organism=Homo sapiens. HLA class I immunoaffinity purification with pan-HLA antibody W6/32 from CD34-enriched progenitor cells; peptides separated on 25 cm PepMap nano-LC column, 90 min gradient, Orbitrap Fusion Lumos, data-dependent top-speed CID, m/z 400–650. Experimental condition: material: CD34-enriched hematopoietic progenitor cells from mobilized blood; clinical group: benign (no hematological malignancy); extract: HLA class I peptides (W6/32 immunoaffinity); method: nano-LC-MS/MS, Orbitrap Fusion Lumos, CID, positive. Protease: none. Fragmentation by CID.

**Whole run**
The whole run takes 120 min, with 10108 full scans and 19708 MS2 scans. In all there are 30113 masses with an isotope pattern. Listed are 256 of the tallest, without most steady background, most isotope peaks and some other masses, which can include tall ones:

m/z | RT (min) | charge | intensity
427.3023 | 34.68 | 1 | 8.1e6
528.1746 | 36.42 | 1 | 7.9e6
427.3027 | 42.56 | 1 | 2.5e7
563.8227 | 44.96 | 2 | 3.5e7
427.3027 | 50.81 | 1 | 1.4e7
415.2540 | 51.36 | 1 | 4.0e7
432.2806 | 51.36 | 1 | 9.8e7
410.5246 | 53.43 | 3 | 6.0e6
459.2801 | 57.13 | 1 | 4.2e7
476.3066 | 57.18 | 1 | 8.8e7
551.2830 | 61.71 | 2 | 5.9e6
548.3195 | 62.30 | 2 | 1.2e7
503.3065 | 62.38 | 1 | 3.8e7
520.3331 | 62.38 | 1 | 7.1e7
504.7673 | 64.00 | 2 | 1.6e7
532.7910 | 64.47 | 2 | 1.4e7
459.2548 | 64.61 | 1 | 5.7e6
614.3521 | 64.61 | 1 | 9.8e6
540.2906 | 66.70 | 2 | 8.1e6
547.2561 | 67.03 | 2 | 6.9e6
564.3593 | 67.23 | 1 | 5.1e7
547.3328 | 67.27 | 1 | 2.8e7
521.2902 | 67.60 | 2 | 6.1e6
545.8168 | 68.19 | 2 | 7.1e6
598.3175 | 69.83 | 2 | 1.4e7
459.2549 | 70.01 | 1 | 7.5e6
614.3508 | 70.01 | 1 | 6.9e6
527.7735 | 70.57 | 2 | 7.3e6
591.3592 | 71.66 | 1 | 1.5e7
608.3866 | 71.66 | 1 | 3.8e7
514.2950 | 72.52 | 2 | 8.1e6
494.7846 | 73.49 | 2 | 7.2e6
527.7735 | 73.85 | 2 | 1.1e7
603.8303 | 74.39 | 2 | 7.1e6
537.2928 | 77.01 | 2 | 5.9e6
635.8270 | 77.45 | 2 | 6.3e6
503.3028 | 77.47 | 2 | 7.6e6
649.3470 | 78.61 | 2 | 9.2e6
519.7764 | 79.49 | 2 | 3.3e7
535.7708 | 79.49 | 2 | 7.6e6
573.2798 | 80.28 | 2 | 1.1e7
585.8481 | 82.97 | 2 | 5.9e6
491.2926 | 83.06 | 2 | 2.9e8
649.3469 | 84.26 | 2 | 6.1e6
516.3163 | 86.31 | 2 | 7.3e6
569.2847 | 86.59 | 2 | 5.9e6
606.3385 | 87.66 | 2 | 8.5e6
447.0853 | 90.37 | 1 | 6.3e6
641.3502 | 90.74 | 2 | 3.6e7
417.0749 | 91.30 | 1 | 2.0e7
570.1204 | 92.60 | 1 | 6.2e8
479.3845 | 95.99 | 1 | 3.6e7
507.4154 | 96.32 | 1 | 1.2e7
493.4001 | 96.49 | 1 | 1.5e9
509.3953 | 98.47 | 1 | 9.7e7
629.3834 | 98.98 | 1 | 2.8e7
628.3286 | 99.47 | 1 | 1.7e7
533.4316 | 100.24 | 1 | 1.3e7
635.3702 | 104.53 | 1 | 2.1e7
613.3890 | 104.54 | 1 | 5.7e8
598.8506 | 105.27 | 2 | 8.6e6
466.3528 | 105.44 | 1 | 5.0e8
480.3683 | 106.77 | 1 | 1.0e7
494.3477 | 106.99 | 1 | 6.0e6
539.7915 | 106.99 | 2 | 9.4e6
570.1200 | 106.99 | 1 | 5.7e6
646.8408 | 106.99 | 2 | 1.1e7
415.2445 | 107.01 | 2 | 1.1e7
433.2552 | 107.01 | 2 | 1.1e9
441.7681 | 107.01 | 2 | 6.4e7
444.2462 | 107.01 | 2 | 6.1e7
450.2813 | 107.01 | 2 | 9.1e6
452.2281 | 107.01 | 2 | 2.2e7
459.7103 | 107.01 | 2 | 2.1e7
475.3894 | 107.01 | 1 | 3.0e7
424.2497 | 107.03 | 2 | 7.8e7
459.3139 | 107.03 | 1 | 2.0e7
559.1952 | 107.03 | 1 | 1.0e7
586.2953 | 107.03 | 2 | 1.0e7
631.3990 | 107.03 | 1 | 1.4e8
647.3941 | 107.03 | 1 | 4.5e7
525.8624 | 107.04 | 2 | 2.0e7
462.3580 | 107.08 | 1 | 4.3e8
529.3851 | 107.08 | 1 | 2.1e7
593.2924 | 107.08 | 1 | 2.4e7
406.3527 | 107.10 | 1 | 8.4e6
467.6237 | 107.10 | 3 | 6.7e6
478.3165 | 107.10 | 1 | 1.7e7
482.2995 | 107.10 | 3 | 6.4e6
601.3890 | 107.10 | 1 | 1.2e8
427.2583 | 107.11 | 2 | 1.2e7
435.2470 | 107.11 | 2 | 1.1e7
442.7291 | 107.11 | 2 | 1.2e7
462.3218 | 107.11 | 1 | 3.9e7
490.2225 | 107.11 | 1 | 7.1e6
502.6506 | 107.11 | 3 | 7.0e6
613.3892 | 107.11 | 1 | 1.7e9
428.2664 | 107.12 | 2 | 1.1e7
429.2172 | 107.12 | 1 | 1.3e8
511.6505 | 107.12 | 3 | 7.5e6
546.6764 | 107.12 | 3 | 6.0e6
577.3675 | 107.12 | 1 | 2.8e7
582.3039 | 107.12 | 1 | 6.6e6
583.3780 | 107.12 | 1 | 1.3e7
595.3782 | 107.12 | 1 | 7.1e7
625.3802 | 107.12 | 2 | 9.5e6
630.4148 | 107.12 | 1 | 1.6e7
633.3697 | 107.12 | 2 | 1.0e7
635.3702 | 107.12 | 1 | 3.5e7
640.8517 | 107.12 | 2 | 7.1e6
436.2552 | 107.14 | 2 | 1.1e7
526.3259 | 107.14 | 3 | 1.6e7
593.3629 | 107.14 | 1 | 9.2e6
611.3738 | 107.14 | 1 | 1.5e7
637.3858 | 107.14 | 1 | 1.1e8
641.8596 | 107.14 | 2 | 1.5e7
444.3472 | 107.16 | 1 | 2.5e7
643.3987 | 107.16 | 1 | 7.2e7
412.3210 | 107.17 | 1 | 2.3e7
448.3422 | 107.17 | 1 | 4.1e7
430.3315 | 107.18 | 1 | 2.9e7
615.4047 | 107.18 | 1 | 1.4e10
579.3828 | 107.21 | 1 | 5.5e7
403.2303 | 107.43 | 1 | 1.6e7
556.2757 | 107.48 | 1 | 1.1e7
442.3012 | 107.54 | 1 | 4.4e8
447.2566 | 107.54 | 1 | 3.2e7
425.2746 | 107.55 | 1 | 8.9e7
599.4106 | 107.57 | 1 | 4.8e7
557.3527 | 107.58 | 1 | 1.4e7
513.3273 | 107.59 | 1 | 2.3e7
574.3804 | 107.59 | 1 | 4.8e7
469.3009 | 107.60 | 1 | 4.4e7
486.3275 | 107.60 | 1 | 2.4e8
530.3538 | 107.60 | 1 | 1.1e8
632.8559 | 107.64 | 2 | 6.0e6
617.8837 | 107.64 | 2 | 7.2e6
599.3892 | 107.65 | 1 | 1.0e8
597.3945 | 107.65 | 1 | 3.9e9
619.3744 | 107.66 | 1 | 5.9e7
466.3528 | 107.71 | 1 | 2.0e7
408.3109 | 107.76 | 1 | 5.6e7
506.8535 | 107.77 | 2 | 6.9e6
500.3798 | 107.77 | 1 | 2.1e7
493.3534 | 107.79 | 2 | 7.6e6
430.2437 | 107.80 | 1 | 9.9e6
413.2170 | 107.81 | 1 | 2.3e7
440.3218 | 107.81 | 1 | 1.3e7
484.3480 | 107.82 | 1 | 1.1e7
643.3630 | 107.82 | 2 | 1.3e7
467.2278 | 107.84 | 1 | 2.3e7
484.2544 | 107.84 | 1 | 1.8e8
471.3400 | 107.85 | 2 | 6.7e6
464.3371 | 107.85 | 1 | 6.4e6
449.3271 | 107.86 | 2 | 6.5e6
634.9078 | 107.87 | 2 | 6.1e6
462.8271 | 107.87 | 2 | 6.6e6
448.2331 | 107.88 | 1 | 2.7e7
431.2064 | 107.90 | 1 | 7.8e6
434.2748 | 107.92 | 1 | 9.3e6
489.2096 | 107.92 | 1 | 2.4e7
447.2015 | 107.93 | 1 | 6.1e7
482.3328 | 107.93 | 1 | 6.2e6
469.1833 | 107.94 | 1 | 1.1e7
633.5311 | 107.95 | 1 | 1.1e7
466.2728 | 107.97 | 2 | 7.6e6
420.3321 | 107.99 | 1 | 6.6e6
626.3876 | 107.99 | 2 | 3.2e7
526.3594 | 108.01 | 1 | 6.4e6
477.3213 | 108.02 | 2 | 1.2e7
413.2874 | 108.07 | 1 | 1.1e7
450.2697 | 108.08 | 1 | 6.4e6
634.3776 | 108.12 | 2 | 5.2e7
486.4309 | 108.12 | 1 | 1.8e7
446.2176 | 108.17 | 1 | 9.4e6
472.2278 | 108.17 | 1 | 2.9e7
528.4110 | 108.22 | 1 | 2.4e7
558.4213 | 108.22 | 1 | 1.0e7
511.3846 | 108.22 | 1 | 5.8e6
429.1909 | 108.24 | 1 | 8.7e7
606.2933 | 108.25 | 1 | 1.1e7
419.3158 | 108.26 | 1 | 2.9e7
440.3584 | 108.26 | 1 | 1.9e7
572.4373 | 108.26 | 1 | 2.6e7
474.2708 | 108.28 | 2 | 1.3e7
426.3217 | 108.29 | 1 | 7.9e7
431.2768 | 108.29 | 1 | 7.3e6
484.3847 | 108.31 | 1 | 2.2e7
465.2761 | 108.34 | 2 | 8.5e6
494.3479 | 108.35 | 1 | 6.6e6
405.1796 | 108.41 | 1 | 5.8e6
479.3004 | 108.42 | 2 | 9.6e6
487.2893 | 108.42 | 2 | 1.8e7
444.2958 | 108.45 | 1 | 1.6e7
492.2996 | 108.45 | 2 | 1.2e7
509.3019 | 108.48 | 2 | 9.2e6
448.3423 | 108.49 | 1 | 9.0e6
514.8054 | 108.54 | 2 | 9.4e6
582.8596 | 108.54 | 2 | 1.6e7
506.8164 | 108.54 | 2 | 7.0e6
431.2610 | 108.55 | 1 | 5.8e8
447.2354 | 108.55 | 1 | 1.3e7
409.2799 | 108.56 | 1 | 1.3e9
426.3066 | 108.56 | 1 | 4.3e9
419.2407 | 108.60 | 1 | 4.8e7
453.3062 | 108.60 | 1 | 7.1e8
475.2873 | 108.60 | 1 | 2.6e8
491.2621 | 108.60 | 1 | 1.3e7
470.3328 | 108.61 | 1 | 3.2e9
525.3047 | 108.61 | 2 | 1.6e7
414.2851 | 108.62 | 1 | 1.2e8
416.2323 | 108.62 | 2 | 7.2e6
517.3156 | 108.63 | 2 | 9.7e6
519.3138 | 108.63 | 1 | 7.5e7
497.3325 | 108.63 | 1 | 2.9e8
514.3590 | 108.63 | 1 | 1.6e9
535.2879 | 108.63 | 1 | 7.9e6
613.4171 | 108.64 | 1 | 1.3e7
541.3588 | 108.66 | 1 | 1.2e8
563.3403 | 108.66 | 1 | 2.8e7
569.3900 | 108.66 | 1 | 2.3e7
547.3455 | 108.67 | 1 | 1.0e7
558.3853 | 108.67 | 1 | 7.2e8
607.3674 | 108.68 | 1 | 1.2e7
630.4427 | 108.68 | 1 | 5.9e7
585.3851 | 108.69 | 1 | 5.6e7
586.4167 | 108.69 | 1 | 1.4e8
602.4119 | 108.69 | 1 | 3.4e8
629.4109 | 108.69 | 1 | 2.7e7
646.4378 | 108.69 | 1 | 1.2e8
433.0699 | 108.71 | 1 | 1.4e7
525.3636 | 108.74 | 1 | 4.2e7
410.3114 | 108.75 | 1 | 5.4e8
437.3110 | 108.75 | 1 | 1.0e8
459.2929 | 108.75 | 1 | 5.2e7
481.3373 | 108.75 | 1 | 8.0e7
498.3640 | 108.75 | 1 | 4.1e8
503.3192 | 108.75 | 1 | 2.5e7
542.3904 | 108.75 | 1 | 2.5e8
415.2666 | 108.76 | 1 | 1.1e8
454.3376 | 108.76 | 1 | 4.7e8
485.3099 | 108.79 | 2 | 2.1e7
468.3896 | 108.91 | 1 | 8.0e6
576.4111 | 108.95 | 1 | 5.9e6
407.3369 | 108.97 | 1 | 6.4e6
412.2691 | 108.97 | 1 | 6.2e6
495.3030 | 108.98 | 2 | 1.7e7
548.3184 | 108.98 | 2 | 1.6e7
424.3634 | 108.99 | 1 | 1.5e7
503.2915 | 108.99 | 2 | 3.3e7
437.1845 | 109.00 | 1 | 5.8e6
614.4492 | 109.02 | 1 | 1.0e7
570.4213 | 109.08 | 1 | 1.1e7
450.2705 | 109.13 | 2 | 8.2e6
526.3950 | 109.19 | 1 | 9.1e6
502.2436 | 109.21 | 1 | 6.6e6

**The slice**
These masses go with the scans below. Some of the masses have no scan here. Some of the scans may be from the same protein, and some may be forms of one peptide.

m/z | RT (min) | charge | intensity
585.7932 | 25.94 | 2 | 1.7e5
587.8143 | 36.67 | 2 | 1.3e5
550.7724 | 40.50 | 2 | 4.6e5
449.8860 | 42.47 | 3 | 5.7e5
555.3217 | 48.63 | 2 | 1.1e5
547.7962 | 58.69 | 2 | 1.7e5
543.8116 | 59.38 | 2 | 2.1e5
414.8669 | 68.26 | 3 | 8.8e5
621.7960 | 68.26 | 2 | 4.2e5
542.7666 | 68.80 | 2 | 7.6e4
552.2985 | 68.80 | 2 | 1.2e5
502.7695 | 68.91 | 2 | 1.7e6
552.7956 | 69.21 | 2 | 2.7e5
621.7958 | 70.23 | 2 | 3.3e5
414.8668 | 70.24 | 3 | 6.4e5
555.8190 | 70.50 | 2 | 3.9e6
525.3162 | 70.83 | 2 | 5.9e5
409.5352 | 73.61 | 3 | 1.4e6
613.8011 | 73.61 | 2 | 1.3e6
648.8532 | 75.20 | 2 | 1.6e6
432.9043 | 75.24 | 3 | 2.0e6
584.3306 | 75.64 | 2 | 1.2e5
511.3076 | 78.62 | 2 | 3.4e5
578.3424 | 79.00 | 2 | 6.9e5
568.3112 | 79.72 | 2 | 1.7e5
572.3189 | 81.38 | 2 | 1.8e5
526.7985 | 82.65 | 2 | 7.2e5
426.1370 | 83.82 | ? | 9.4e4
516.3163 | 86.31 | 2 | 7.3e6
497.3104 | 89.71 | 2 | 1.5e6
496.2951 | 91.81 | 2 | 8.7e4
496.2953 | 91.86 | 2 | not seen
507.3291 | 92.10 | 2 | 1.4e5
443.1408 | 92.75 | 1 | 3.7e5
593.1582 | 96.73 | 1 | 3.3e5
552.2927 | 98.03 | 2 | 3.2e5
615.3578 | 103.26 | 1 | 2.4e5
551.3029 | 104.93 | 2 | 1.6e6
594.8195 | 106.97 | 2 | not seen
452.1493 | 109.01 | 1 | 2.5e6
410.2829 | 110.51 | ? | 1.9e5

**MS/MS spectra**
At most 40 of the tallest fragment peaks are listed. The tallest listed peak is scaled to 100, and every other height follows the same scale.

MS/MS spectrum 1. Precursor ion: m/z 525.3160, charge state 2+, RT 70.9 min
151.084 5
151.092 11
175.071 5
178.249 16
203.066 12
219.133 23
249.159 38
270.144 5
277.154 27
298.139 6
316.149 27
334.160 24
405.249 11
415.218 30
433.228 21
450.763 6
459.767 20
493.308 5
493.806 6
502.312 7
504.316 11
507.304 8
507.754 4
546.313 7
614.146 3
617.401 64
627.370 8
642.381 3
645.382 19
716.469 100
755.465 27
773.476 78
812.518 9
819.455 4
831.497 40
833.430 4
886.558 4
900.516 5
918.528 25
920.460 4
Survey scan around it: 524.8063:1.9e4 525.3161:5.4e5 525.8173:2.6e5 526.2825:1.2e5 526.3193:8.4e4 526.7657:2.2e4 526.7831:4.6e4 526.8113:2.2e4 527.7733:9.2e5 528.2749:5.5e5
Peak labels:
219.133  y2 +SL
334.160  y3 +D
433.228  y4 +V
546.313  y5 +L
645.382  y6 +V
773.476  y7 +K
886.558  y8 +L
277.154  b2 +YL
405.249  b3 +K
504.316  b4 +V
617.401  b5 +L
716.469  b6 +V
831.497  b7 +D
918.528  b8 +S
459.767  b8^2+
316.149  y3-H2O
415.218  y4-H2O
627.370  y6-H2O
755.465  y7-H2O
900.516  b8-H2O
450.763  b8-H2O^2+
249.159  a2
175.071  int. DS-CO
203.066  int. DS
Possible identities:
* YLKVLVDSL (prob. 0.99)

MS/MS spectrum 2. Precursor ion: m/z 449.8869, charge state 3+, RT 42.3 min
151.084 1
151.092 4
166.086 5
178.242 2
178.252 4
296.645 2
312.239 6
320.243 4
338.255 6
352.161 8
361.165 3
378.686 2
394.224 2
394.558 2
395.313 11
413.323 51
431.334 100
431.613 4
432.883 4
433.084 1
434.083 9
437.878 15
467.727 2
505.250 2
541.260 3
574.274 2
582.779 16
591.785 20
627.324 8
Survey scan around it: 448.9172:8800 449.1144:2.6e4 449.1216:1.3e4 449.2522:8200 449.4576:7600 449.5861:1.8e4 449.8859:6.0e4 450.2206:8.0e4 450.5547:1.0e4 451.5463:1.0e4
Peak labels:
166.086  y1 +F
627.324  y5
378.686  y6^2+ +E
505.250  b4
296.645  b5^2+ +S
361.165  b6^2+ +E
467.727  b8^2+ +GR
541.260  b9^2+ +F
591.785  b10^2+ +T
574.274  b5-H2O
352.161  b6-H2O^2+
582.779  b10-H2O^2+
Possible identities:
* RQYGSEGRFTF (prob. 0.99)

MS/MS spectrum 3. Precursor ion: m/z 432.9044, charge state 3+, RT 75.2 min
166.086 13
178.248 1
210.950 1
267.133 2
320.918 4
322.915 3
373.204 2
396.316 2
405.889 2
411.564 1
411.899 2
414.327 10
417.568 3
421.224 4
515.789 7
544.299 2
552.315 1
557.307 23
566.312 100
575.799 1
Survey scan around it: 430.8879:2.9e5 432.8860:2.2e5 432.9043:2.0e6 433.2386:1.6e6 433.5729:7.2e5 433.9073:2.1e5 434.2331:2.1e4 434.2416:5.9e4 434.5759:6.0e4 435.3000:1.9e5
Peak labels:
166.086  y1 +F
267.133  y2 +T
515.789  b8^2+
566.312  b9^2+ +T
373.204  y6-H2O^2+
575.799  y9-H2O^2+
557.307  b9-H2O^2+
Possible identities:
* KLYELHVFTF (prob. 0.60)
* other (prob. 0.40)

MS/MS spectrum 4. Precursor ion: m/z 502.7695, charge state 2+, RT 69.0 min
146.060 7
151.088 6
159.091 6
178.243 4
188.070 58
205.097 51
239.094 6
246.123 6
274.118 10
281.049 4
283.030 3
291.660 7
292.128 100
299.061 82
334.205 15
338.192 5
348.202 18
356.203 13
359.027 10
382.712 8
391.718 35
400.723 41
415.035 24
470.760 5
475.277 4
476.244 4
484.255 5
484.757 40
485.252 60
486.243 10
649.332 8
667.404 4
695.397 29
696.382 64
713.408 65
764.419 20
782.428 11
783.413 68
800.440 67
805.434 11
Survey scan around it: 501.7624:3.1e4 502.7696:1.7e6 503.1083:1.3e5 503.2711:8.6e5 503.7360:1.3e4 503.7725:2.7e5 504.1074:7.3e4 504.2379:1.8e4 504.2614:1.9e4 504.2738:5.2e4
Peak labels:
205.097  y1 +W
292.128  y2 +S
649.332  y5 +FPL
805.434  y6 +R
356.203  b3 +QAR
713.408  b6 +FPL
800.440  b7 +S
400.723  b7^2+
274.118  y2-H2O
484.255  y4-H2O
338.192  b3-H2O
486.243  b4-NH3
291.660  b5-H2O^2+
695.397  b6-H2O
696.382  b6-NH3
348.202  b6-H2O^2+
782.428  b7-H2O
783.413  b7-NH3
391.718  b7-H2O^2+
159.091  imm. W
Possible identities:
* QARFPLSW (prob. 0.99)

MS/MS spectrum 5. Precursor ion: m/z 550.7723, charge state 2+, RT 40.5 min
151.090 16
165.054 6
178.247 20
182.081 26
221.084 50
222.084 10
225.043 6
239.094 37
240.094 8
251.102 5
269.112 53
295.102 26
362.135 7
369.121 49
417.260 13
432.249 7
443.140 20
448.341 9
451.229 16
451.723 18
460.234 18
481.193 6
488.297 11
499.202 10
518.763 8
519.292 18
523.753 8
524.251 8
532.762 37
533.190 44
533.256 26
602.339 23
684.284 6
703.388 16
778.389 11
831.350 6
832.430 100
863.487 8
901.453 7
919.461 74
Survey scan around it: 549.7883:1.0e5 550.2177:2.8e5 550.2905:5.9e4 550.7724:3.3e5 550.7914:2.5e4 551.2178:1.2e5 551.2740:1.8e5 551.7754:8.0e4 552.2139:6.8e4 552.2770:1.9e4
Peak labels:
182.081  y1 +Y
269.112  y2 +S
499.202  y4 +TE
684.284  y6 +AN
831.350  y7 +F
417.260  b3 +RIF
488.297  b4 +A
602.339  b5 +N
703.388  b6 +T
832.430  b7 +E
919.461  b8 +S
460.234  b8^2+
251.102  y2-H2O
481.193  y4-H2O
901.453  b8-H2O
451.229  b8-H2O^2+
451.723  b8-NH3^2+
Possible identities:
* RIFANTESY (prob. 0.99)

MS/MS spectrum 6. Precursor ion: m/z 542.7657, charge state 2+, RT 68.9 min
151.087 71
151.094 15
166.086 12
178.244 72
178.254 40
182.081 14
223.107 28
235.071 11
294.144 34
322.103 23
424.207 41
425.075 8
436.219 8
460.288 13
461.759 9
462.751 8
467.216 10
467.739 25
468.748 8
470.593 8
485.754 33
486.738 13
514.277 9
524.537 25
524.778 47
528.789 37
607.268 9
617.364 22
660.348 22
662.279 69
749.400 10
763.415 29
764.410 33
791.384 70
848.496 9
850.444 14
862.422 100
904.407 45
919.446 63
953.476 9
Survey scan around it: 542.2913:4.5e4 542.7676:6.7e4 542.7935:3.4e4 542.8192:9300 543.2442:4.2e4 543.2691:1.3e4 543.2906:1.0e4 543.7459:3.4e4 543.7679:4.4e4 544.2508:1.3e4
Peak labels:
166.086  y1 +F
223.107  y2 +G
294.144  y3 +A
660.348  b5
791.384  b6 +M
862.422  b7 +A
919.446  b8 +G
Possible identities:
* RLNEFMAGF (prob. 0.99)

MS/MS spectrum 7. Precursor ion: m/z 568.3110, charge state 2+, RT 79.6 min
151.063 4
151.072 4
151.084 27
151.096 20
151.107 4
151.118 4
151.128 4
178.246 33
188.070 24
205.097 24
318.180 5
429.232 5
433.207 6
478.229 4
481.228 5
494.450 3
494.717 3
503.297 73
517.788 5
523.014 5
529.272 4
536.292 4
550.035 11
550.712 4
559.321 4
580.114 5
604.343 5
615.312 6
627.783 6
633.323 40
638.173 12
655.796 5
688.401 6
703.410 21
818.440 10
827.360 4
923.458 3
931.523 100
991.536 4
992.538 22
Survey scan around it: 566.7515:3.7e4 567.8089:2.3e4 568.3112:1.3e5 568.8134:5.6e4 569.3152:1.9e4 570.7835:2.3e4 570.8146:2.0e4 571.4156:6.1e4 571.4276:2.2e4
Peak labels:
205.097  y1 +W
318.180  y2 +L
433.207  y3 +D
633.323  y5 +TV
503.297  b5
604.343  b6 +T
703.410  b7 +V
818.440  b8 +D
931.523  b9 +L
615.312  y5-H2O
429.232  int. TVDL
Possible identities:
* KAFGVTVDLW (prob. 0.99)

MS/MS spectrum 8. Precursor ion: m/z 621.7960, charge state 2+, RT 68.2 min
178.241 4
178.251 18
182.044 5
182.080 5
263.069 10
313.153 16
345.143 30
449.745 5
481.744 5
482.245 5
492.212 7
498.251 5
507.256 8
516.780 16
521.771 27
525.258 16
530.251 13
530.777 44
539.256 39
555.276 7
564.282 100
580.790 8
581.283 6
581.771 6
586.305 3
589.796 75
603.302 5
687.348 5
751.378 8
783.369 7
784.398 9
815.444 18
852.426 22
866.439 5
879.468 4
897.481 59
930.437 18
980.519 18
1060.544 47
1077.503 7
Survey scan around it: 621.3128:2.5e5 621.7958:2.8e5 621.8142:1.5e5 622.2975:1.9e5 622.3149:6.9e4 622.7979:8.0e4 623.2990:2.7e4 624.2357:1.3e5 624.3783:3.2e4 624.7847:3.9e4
Peak labels:
313.153  y2 +FF
751.378  y5 +KYF
852.426  y6 +T
980.519  y7 +K
564.282  y8^2+ +M[+15.9949]
263.069  b2 +DM[+15.9949]
492.212  b4 +KT
783.369  b6 +KY
930.437  b7 +F
1077.503  b8 +F
539.256  b8^2+
555.276  y8-H2O^2+
866.439  b7-CH4SO
530.251  b8-H2O^2+
589.796  precursor-CH4SO^2+
586.305  int. KYFF
Possible identities:
* DM[+15.9949]KTKYFFF (prob. 0.99)

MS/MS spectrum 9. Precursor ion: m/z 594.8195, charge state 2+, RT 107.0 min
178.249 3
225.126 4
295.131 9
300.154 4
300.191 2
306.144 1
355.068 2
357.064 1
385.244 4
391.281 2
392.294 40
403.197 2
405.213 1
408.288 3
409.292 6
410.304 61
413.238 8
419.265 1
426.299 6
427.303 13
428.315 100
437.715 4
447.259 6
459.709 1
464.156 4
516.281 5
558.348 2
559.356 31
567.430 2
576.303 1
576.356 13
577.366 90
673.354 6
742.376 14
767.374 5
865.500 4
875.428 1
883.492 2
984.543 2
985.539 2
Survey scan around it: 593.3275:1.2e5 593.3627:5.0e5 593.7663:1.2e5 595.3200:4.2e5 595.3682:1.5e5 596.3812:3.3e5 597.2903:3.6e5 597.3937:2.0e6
Peak labels:
306.144  y2 +TW
516.281  y4 +PL
742.376  y6 +PE
300.191  b3 +SVL
447.259  b4 +F
673.354  b6 +PE
883.492  b8 +PL
984.543  b9 +T
419.265  a4
985.539  b9 iso1
Possible identities:
* SVLFPEPLTW (prob. 0.90)

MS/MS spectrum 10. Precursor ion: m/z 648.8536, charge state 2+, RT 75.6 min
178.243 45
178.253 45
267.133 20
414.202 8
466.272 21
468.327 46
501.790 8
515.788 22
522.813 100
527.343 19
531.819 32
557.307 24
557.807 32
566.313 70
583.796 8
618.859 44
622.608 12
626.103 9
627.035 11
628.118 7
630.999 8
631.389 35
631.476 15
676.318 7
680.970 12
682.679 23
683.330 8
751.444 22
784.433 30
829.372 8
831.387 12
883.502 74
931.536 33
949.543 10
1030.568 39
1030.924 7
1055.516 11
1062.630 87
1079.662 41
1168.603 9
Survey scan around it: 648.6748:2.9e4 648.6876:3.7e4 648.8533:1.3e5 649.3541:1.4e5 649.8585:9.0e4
Peak labels:
267.133  y2 +TF
414.202  y3 +F
1055.516  y8
1168.603  y9 +L
784.433  b6
883.502  b7 +V
1030.568  b8 +F
515.788  b8^2+
566.313  b9^2+ +T
557.307  b9-H2O^2+
557.807  b9-H2O^2+ iso1
Possible identities:
* KLYELHVFTF (prob. 0.99)

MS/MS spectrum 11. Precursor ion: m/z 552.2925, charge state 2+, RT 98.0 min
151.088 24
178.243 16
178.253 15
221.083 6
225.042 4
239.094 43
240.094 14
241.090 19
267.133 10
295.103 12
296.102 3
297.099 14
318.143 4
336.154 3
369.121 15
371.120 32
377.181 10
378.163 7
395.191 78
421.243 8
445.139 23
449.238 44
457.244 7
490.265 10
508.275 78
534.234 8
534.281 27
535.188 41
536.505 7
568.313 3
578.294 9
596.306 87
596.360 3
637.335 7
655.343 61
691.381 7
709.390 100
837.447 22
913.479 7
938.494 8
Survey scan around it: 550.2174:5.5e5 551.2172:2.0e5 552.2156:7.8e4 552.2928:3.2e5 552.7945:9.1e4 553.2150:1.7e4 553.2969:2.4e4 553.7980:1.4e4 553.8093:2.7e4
Peak labels:
267.133  y2 +TF
395.191  y3 +Q
508.275  y4 +L
655.343  y5 +F
336.154  b3 +ATY
449.238  b4 +I
596.306  b5 +F
709.390  b6 +L
837.447  b7 +Q
938.494  b8 +T
377.181  y3-H2O
378.163  y3-NH3
490.265  y4-H2O
637.335  y5-H2O
913.479  y7-H2O
318.143  b3-H2O
578.294  b5-H2O
691.381  b6-H2O
421.243  a4
568.313  a5
Possible identities:
* ATYIFLQTF (prob. 0.99)

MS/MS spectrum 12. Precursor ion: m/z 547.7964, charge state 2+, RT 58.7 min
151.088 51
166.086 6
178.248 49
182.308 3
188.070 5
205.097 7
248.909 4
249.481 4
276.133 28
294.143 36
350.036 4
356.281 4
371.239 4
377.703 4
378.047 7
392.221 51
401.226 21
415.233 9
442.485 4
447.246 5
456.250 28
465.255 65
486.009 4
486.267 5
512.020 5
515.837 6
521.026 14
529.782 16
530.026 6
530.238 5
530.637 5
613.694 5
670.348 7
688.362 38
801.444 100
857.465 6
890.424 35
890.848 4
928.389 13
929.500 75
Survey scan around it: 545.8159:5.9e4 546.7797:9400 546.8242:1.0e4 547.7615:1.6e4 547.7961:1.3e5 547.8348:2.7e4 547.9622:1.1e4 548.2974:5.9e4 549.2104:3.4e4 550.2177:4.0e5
Peak labels:
166.086  y1 +F
294.143  y2 +Q
371.239  b3 +RTL
486.267  b4 +D
688.362  b6 +TT
801.444  b7 +L
401.226  b7^2+
929.500  b8 +Q
465.255  b8^2+
276.133  y2-H2O
670.348  b6-H2O
392.221  b7-H2O^2+
456.250  b8-H2O^2+
Possible identities:
* RTLDTTLQF (prob. 0.99)

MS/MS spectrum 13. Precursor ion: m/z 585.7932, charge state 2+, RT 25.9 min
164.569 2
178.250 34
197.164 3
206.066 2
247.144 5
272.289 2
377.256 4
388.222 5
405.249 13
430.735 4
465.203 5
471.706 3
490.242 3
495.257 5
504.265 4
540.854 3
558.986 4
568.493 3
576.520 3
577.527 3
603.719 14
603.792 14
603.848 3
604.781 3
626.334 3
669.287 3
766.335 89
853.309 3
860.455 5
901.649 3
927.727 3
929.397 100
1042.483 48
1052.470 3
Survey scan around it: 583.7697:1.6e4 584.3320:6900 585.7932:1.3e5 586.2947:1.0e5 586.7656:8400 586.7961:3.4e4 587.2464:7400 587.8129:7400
Peak labels:
669.287  y5
766.335  y6 +P
929.397  y7 +Y
465.203  y7^2+
1042.483  y8 +I
405.249  b3 +KIY
860.455  b7
430.735  b7^2+
495.257  b8^2+ +E
388.222  b3-NH3
377.256  a3
Possible identities:
* KIYPSRDEY (prob. 0.99)

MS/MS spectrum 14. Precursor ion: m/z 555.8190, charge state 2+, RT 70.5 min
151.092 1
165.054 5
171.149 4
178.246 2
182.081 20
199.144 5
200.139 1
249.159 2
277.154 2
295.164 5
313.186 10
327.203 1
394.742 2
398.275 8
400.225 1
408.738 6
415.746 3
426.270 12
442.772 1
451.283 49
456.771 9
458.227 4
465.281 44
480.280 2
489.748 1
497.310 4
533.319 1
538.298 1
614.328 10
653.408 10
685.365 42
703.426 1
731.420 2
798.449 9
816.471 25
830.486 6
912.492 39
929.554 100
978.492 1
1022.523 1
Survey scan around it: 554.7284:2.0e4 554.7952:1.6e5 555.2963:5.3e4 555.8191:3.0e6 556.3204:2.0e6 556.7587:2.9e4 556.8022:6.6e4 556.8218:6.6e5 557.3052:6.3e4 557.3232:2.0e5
Peak labels:
182.081  y1 +Y
295.164  y2 +L
458.227  y3 +Y
614.328  y4 +R
685.365  y5 +A
798.449  y6 +I
912.492  y7 +N
199.144  b2 +VV
313.186  b3 +N
426.270  b4 +I
497.310  b5 +A
653.408  b6 +R
327.203  b6^2+
816.471  b7 +Y
408.738  b7^2+
929.554  b8 +L
465.281  b8^2+
277.154  y2-H2O
480.280  b5-NH3
400.225  b7-NH3^2+
456.771  b8-NH3^2+
171.149  a2
398.275  a4
Possible identities:
* VVNIARYLY (prob. 0.99)

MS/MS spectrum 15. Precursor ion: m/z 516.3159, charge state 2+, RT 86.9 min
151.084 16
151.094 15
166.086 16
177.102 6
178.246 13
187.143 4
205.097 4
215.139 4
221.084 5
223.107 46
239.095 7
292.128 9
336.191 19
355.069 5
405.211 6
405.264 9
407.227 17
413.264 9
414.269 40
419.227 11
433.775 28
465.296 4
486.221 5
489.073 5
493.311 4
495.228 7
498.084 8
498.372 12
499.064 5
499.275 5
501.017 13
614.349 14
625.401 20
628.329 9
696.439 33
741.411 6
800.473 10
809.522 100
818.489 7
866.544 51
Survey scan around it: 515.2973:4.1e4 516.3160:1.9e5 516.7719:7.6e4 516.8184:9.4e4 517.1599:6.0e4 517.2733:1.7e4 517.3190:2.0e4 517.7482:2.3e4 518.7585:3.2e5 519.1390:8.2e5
Peak labels:
166.086  y1 +F
223.107  y2 +G
336.191  y3 +L
407.227  y4 +A
625.401  b5
696.439  b6 +A
809.522  b7 +L
405.264  b7^2+
866.544  b8 +G
433.775  b8^2+
205.097  y2-H2O
Possible identities:
* RLLEIALGF (prob. 0.99)

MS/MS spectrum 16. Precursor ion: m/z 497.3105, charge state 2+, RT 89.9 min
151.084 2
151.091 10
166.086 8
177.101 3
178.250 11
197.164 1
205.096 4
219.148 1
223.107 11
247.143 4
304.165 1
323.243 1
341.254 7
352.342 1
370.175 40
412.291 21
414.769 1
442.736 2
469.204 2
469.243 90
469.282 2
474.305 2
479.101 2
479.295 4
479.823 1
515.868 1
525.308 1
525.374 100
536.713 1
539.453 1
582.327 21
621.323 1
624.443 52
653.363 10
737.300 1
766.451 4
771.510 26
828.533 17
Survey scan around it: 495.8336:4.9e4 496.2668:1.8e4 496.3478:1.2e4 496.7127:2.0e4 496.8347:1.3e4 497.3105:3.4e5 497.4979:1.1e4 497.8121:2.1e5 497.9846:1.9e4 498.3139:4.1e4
Peak labels:
166.086  y1 +F
223.107  y2 +G
370.175  y3 +F
469.243  y4 +V
582.327  y5 +L
653.363  y6 +A
766.451  y7 +L
341.254  b3 +KVL
412.291  b4 +A
525.374  b5 +L
624.443  b6 +V
771.510  b7 +F
828.533  b8 +G
414.769  b8^2+
205.096  y2-H2O
323.243  b3-H2O
219.148  int. VF-CO
247.143  int. VF
304.165  int. VFG
Possible identities:
* KVLALVFGF (prob. 0.99)

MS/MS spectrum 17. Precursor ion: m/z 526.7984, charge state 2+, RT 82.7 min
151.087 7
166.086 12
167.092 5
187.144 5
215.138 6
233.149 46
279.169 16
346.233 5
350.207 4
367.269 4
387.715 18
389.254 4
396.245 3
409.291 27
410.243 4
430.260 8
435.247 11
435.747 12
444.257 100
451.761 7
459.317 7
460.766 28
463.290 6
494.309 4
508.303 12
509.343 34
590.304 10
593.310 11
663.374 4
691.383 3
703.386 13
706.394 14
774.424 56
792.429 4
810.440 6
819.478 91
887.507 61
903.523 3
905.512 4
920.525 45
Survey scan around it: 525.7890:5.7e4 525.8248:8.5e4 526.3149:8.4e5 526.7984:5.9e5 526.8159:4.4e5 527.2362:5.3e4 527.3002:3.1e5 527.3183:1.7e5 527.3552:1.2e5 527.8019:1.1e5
Peak labels:
166.086  y1 +F
279.169  y2 +L
350.207  y3 +A
463.290  y4 +L
590.304  b5
703.386  b6 +L
774.424  b7 +A
387.715  b7^2+
887.507  b8 +L
444.257  b8^2+
435.247  b8-H2O^2+
435.747  b8-NH3^2+
Possible identities:
* RTQGFLALF (prob. 0.99)
Further peaks fit a co-eluting peptide: KLFGM[+15.9949]IITI (2+, m/z 526.31): y2 233.149, y3 346.233, b3 389.254, y4 459.317, b5 593.310, y6 663.374, b6 706.394, y7 810.440, b7 819.478, b8 920.525

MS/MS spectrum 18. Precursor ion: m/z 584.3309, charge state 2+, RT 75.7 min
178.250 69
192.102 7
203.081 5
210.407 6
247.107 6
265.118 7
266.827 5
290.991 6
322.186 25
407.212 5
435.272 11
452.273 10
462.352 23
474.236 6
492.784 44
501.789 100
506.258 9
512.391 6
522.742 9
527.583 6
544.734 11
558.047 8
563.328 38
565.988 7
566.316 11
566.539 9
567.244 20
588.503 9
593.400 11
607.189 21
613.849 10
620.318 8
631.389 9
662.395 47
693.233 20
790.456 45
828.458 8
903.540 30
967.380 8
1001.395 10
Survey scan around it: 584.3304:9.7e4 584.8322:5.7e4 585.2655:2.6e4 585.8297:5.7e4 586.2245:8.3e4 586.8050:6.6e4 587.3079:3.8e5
Peak labels:
322.186  y2 +RF
435.272  y3 +L
563.328  y4 +Q
662.395  y5 +V
790.456  y6 +Q
903.540  y7 +I
452.273  y7^2+
265.118  b2 +YT
506.258  b4 +IQ
501.789  b8^2+
247.107  b2-H2O
828.458  b7-H2O
492.784  b8-H2O^2+
Possible identities:
* YTIQVQLRF (prob. 0.99)

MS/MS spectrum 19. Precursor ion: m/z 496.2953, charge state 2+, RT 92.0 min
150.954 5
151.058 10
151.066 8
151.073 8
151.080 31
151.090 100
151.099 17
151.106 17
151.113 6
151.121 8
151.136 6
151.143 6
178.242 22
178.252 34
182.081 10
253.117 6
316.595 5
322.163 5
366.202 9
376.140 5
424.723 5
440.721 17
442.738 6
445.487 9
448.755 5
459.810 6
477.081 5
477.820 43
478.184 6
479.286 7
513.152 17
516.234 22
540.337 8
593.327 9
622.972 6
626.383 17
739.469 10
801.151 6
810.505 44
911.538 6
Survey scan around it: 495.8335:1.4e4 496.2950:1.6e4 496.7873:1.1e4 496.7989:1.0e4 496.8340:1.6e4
Peak labels:
182.081  y1 +Y
253.117  y2 +A
366.202  y3 +L
479.286  y4 +L
593.327  y5 +N
626.383  b6
739.469  b7 +L
810.505  b8 +A
Possible identities:
* LTAINLLAY (prob. 0.95)

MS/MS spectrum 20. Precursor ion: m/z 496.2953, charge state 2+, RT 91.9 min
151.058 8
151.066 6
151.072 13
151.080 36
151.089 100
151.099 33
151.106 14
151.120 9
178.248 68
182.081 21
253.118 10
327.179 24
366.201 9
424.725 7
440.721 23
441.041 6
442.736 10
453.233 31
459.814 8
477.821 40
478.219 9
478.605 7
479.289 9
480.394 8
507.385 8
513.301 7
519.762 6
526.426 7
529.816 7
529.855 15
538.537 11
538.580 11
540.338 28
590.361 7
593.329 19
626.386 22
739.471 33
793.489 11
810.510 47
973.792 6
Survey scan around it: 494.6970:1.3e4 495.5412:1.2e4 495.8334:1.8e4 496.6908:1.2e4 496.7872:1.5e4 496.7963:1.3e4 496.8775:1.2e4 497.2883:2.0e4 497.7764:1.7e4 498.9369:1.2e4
Same precursor as scan 19 and at about the same time. The peaks in common include that scan's b6, b7, b8, y1, y2, y3, y4 and y5.
Peak labels:
182.081  y1 +Y
253.118  y2 +A
366.201  y3 +L
479.289  y4 +L
593.329  y5 +N
513.301  b5
626.386  b6 +L
739.471  b7 +L
810.510  b8 +A
Possible identities:
* LTAINLLAY (prob. 0.95)

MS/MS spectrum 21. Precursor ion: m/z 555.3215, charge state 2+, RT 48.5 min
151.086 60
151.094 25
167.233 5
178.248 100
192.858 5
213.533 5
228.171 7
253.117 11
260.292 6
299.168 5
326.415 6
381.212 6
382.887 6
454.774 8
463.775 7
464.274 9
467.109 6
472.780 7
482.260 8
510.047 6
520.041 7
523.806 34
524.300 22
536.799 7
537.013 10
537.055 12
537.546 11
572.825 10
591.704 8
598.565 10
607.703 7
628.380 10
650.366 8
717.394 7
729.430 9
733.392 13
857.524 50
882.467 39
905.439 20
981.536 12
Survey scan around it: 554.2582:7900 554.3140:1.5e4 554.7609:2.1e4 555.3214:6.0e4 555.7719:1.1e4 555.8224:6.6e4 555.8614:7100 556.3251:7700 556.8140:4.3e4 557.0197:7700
Peak labels:
253.117  y2 +SF
381.212  y3 +K
482.260  y4 +T
882.467  y7 +TWI
981.536  y8 +V
228.171  b2 +KV
628.380  b5 +TWI
729.430  b6 +T
857.524  b7 +K
472.780  b8^2+ +S
463.775  b8-H2O^2+
Possible identities:
* KVTWITKSF (prob. 0.99)

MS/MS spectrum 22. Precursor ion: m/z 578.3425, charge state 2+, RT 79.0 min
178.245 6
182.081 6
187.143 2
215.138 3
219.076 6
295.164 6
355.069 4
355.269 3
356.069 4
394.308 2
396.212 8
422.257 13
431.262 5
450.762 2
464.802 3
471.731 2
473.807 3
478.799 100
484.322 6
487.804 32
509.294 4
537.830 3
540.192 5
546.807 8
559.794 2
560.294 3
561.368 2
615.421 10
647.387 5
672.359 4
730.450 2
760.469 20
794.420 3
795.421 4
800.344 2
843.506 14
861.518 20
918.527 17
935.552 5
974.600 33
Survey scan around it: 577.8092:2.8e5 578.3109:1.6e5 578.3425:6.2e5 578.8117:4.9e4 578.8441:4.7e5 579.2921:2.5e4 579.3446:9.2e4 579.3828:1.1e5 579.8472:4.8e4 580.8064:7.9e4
Peak labels:
182.081  y1 +Y
295.164  y2 +L
396.212  y3 +T
509.294  y4 +I
672.359  y5 +Y
484.322  b4
647.387  b5 +Y
760.469  b6 +I
861.518  b7 +T
431.262  b7^2+
974.600  b8 +L
487.804  b8^2+
843.506  b7-H2O
422.257  b7-H2O^2+
478.799  b8-H2O^2+
187.143  int. TL-CO
215.138  int. TL
Possible identities:
* RTLIYITLY (prob. 0.99)

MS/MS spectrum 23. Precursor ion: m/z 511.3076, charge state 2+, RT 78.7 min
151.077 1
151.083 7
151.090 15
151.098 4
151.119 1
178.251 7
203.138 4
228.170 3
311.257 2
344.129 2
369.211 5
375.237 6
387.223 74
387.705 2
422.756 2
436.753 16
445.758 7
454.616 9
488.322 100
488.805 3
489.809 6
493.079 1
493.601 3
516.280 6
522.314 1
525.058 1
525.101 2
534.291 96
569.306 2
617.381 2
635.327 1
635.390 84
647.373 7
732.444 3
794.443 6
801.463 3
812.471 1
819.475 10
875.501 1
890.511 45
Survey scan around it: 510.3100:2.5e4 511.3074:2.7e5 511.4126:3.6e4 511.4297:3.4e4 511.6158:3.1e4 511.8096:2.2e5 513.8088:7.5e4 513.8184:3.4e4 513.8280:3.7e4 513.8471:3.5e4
Peak labels:
203.138  y2 +AL
387.223  y4 +PS
534.291  y5 +F
647.373  y6 +I
794.443  y7 +F
228.170  b2 +KV
375.237  b3 +F
488.322  b4 +I
635.390  b5 +F
732.444  b6 +P
819.475  b7 +S
890.511  b8 +A
445.758  b8^2+
369.211  y4-H2O
516.280  y5-H2O
875.501  y8-H2O
617.381  b5-H2O
801.463  b7-H2O
436.753  b8-H2O^2+
Possible identities:
* KVFIFPSAL (prob. 0.99)

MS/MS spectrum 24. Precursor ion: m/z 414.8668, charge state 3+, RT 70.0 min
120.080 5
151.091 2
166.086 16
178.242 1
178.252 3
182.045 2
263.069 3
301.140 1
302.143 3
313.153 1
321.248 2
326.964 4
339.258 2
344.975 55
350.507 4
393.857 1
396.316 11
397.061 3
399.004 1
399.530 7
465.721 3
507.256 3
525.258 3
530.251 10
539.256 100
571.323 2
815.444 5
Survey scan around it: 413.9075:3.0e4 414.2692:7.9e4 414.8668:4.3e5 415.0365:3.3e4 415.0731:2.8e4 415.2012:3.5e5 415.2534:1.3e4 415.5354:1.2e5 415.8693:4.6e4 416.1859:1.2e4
Same neutral mass as scan 8, at another charge, but 2 min later. Recurring here: that scan's b2, b8^2+ and y2.
Peak labels:
166.086  y1 +F
313.153  y2 +F
263.069  b2 +DM[+15.9949]
465.721  b7^2+
539.256  b8^2+ +F
302.143  b5-NH3^2+
530.251  b8-H2O^2+
120.080  imm. F
Possible identities:
* DM[+15.9949]KTKYFFF (prob. 0.90)

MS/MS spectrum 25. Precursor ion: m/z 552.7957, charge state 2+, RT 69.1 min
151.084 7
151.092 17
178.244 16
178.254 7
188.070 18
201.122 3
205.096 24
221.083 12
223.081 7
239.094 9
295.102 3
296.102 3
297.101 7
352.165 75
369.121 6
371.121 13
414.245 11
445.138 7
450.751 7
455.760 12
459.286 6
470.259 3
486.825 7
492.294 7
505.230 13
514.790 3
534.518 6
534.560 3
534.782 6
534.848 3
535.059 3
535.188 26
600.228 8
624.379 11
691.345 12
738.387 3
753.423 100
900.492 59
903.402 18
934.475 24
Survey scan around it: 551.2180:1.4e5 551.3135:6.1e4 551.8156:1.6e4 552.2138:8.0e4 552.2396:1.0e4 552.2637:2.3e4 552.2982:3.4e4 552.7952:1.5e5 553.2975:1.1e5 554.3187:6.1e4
Peak labels:
205.096  y1 +W
352.165  y2 +F
691.345  y5 +PLE
934.475  y7 +SR
414.245  b4
624.379  b6 +PL
753.423  b7 +E
900.492  b8 +F
450.751  b8^2+
Possible identities:
* AVSRPLEFW (prob. 0.99)

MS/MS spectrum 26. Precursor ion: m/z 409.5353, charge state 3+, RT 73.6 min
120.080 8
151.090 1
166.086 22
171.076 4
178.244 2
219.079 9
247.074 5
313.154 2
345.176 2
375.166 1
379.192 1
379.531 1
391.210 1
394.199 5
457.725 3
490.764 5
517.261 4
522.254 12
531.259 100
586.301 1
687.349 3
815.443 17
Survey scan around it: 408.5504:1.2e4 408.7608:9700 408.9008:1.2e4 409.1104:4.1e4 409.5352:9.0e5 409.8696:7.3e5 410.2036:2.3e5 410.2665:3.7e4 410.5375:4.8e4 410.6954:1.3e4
Relative to scan 8, this peptide measures about 15.99 Da lighter. Recurring here: that scan's y2. Moved by the same mass, divided by the ion's charge: that scan's b2 to 247.074, b8^2+ to 531.259.
Peak labels:
166.086  y1 +F
313.154  y2 +F
490.764  y7^2+
247.074  b2 +DM
375.166  b3 +K
457.725  b7^2+
531.259  b8^2+ +F
586.301  b5-H2O
522.254  b8-H2O^2+
219.079  a2
120.080  imm. F
Possible identities:
* DMKTKYFFF (prob. 0.99)

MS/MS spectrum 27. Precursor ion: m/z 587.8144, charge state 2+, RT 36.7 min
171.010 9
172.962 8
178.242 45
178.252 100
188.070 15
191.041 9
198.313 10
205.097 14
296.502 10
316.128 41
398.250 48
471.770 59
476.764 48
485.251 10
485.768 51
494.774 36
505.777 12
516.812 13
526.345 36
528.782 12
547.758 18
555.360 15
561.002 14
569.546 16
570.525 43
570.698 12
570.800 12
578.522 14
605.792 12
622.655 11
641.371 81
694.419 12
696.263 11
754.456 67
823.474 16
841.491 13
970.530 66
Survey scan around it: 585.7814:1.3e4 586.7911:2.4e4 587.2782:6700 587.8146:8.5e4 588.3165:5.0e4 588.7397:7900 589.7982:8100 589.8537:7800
Peak labels:
205.097  y1 +W
398.250  b3 +RLQ
526.345  b4 +K
641.371  b5 +D
754.456  b6 +I
841.491  b7 +S
970.530  b8 +E
485.768  b8^2+
316.128  y2-H2O
823.474  b7-H2O
476.764  b8-H2O^2+
Possible identities:
* RLQKDISEW (prob. 0.99)

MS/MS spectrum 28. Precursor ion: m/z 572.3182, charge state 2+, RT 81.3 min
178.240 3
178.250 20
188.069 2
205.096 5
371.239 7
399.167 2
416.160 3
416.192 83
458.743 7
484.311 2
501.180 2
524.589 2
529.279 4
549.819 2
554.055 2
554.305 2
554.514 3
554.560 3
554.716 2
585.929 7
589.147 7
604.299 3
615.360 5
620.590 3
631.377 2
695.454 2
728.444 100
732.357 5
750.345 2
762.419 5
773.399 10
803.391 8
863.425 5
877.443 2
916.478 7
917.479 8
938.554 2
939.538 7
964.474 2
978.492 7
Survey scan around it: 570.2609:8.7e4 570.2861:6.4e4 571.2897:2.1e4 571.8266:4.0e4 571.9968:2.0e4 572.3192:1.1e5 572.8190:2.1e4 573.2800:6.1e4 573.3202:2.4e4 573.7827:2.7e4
Peak labels:
205.096  y1 +W
416.192  y3 +PN
529.279  y4 +L
773.399  y6 +PF
371.239  b3 +RIT
615.360  b5 +PF
728.444  b6 +L
939.538  b8 +PN
399.167  y3-NH3
Possible identities:
* RITPFLPNW (prob. 0.99)

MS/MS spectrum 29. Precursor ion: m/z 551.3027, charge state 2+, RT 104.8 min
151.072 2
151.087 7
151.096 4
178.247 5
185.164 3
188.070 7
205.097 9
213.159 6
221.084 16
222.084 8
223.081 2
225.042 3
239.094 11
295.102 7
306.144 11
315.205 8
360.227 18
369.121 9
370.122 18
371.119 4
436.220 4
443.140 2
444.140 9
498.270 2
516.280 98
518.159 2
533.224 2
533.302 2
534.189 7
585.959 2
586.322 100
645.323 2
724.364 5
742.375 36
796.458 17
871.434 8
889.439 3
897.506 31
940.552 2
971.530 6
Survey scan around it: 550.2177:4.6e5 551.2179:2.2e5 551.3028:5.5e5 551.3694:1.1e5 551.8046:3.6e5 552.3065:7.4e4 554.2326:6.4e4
Against scan 9, the neutral mass is about 87.03 Da lighter. The peaks in common include scan 9's y2, y4 and y6. Moved by the same mass: that scan's b3 to 213.159 (b2 here), b4 to 360.227 (b3 here), b6 to 586.322 (b5 here), b8 to 796.458 (b7 here), b9 to 897.506 (b8 here).
Peak labels:
205.097  y1 +W
306.144  y2 +T
516.280  y4 +PL
645.323  y5 +E
742.375  y6 +P
889.439  y7 +F
213.159  b2 +VL
360.227  b3 +F
586.322  b5 +PE
796.458  b7 +PL
897.506  b8 +T
498.270  y4-H2O
724.364  y6-H2O
871.434  y7-H2O
185.164  a2
Possible identities:
* VLFPEPLTW (prob. 0.99)

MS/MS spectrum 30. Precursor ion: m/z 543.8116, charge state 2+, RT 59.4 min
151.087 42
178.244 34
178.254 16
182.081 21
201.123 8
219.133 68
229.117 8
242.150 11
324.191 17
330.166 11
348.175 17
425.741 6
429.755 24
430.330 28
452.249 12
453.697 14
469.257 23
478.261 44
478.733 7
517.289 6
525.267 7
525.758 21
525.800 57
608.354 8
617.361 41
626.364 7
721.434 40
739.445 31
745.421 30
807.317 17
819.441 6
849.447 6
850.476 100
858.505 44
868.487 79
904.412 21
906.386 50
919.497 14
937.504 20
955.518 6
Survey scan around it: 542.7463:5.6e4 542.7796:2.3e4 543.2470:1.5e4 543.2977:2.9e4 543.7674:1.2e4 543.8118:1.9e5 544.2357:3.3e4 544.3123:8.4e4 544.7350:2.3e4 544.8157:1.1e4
Peak labels:
219.133  y2 +SL
348.175  y3 +E
617.361  y5 +RI
745.421  y6 +Q
858.505  y7 +L
429.755  y7^2+
229.117  b2 +EV
626.364  b5 +LQR
739.445  b6 +I
868.487  b7 +E
955.518  b8 +S
478.261  b8^2+
330.166  y3-H2O
324.191  b3-H2O
452.249  b4-H2O
608.354  b5-H2O
721.434  b6-H2O
850.476  b7-H2O
425.741  b7-H2O^2+
937.504  b8-H2O
469.257  b8-H2O^2+
201.123  a2
242.150  int. LQ
Possible identities:
* EVLQRIESL (prob. 0.99)

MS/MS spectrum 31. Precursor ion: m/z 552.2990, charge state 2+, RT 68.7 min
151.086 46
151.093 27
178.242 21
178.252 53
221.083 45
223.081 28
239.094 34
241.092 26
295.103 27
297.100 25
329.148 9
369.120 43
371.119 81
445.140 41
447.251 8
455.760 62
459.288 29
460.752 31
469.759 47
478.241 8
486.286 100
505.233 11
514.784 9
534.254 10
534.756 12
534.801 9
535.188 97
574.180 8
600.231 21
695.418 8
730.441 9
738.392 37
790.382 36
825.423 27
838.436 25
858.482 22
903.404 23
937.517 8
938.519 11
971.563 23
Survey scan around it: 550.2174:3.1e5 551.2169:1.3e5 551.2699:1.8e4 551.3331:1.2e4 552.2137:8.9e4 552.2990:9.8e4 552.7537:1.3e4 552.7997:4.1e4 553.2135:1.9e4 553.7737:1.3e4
Peak labels:
838.436  y7
478.241  b4
738.392  b6 +FI
825.423  b7 +S
938.519  b8 +L
469.759  b8^2+
460.752  b8-H2O^2+
Possible identities:
* HKPDFISLF (prob. 0.99)

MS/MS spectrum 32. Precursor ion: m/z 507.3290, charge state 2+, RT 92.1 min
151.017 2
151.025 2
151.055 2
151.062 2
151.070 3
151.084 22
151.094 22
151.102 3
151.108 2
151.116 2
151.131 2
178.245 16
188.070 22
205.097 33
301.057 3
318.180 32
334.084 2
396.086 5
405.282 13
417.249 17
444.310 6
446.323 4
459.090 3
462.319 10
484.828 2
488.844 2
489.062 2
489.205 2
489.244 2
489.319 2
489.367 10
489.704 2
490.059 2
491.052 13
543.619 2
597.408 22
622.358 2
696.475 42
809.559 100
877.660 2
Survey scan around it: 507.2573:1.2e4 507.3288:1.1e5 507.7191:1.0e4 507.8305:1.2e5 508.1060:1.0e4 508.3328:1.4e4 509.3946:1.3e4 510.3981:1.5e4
Peak labels:
205.097  y1 +W
318.180  y2 +L
417.249  y3 +V
597.408  b5
696.475  b6 +V
809.559  b7 +L
405.282  b7^2+
Possible identities:
* RTLLLVLW (prob. 0.90)

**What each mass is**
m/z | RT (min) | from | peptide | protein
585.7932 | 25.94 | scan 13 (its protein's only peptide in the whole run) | KIYPSRDEY | RNF2 (rests on one peptide)
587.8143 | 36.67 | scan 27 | RLQKDISEW | CNTRL
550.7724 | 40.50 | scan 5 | RIFANTESY | NCBP1
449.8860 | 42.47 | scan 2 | RQYGSEGRFTF | TMED9 (or a close relative)
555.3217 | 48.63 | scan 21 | KVTWITKSF | UBE2O
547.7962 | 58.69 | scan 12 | RTLDTTLQF | VAV3
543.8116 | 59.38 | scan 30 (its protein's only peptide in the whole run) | EVLQRIESL | RAD51B (rests on one peptide)
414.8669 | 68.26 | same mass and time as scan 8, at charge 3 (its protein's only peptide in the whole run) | DM[+15.9949]KTKYFFF | SPCS3 (rests on one peptide)
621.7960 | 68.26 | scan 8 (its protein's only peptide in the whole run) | DM[+15.9949]KTKYFFF | SPCS3 (rests on one peptide)
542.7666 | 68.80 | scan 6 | RLNEFMAGF | SMC4
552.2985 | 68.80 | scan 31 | HKPDFISLF | NUP205
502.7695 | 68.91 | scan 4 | QARFPLSW | MYADM
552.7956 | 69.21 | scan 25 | AVSRPLEFW | LRBA
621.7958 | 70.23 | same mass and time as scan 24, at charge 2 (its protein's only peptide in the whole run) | DM[+15.9949]KTKYFFF | SPCS3 (rests on one peptide)
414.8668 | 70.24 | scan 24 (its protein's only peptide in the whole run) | DM[+15.9949]KTKYFFF | SPCS3 (rests on one peptide)
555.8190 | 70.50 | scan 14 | VVNIARYLY | NUP205
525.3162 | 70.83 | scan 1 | YLKVLVDSL | NUP205
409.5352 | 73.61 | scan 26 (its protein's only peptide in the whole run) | DMKTKYFFF | SPCS3 (rests on one peptide)
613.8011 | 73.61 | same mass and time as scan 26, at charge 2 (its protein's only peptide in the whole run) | DMKTKYFFF | SPCS3 (rests on one peptide)
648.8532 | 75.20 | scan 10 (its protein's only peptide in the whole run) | KLYELHVFTF | CTDP1 (rests on one peptide)
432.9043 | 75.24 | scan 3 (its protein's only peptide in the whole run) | KLYELHVFTF (uncertain) | CTDP1, if the peptide is right (rests on one peptide)
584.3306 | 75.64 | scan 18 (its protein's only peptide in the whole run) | YTIQVQLRF | PIAS3 (rests on one peptide)
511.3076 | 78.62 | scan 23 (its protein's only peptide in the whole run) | KVFIFPSAL | ZNF791 (rests on one peptide)
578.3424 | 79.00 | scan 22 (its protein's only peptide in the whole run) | RTLIYITLY | ARPC3 (rests on one peptide)
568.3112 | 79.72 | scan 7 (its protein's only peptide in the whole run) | KAFGVTVDLW | IKBKE (rests on one peptide)
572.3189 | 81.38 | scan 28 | RITPFLPNW | TMEM41B
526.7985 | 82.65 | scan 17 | RTQGFLALF | RUVBL2
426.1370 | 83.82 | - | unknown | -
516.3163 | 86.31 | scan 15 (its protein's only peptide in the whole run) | RLLEIALGF | FBN1 (rests on one peptide)
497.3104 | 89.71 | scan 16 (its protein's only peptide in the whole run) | KVLALVFGF | MUL1 (rests on one peptide)
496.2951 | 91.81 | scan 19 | LTAINLLAY | MYADM
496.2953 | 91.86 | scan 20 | LTAINLLAY | MYADM
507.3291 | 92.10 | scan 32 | RTLLLVLW | TMED9
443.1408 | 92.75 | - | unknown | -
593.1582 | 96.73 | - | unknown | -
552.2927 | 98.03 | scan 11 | ATYIFLQTF | TMEM41B
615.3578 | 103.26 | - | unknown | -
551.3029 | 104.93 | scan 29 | VLFPEPLTW | ABHD2
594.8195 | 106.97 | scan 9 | SVLFPEPLTW | ABHD2
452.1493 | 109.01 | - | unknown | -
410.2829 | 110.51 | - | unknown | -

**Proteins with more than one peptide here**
- Scans 1, 14 and 31: 3 peptides of Nuclear pore complex protein Nup205 (NUP205, Q92621). These scans cover residues 46-54, 896-904 and 1521-1529 of its 2012 residues.
- Scans 2 and 32: 2 peptides of Transmembrane emp24 domain-containing protein 9 (TMED9, Q9BVK6). These scans cover residues 23-30 and 100-110 of its 235 residues. 1 of the peptides could also come from a close relative.
- Scans 4, 19 and 20: 2 peptides of Myeloid-associated differentiation marker (MYADM, Q96S97). These scans cover residues 91-98 and 299-307 of its 322 residues.
- Scans 9 and 29: 2 peptides of Monoacylglycerol lipase ABHD2 (ABHD2, P08910). These scans cover residues 383-392 of its 425 residues.
- Scans 11 and 28: 2 peptides of Transmembrane protein 41B (TMEM41B, Q5BJD5). These scans cover residues 119-127 and 205-213 of its 291 residues.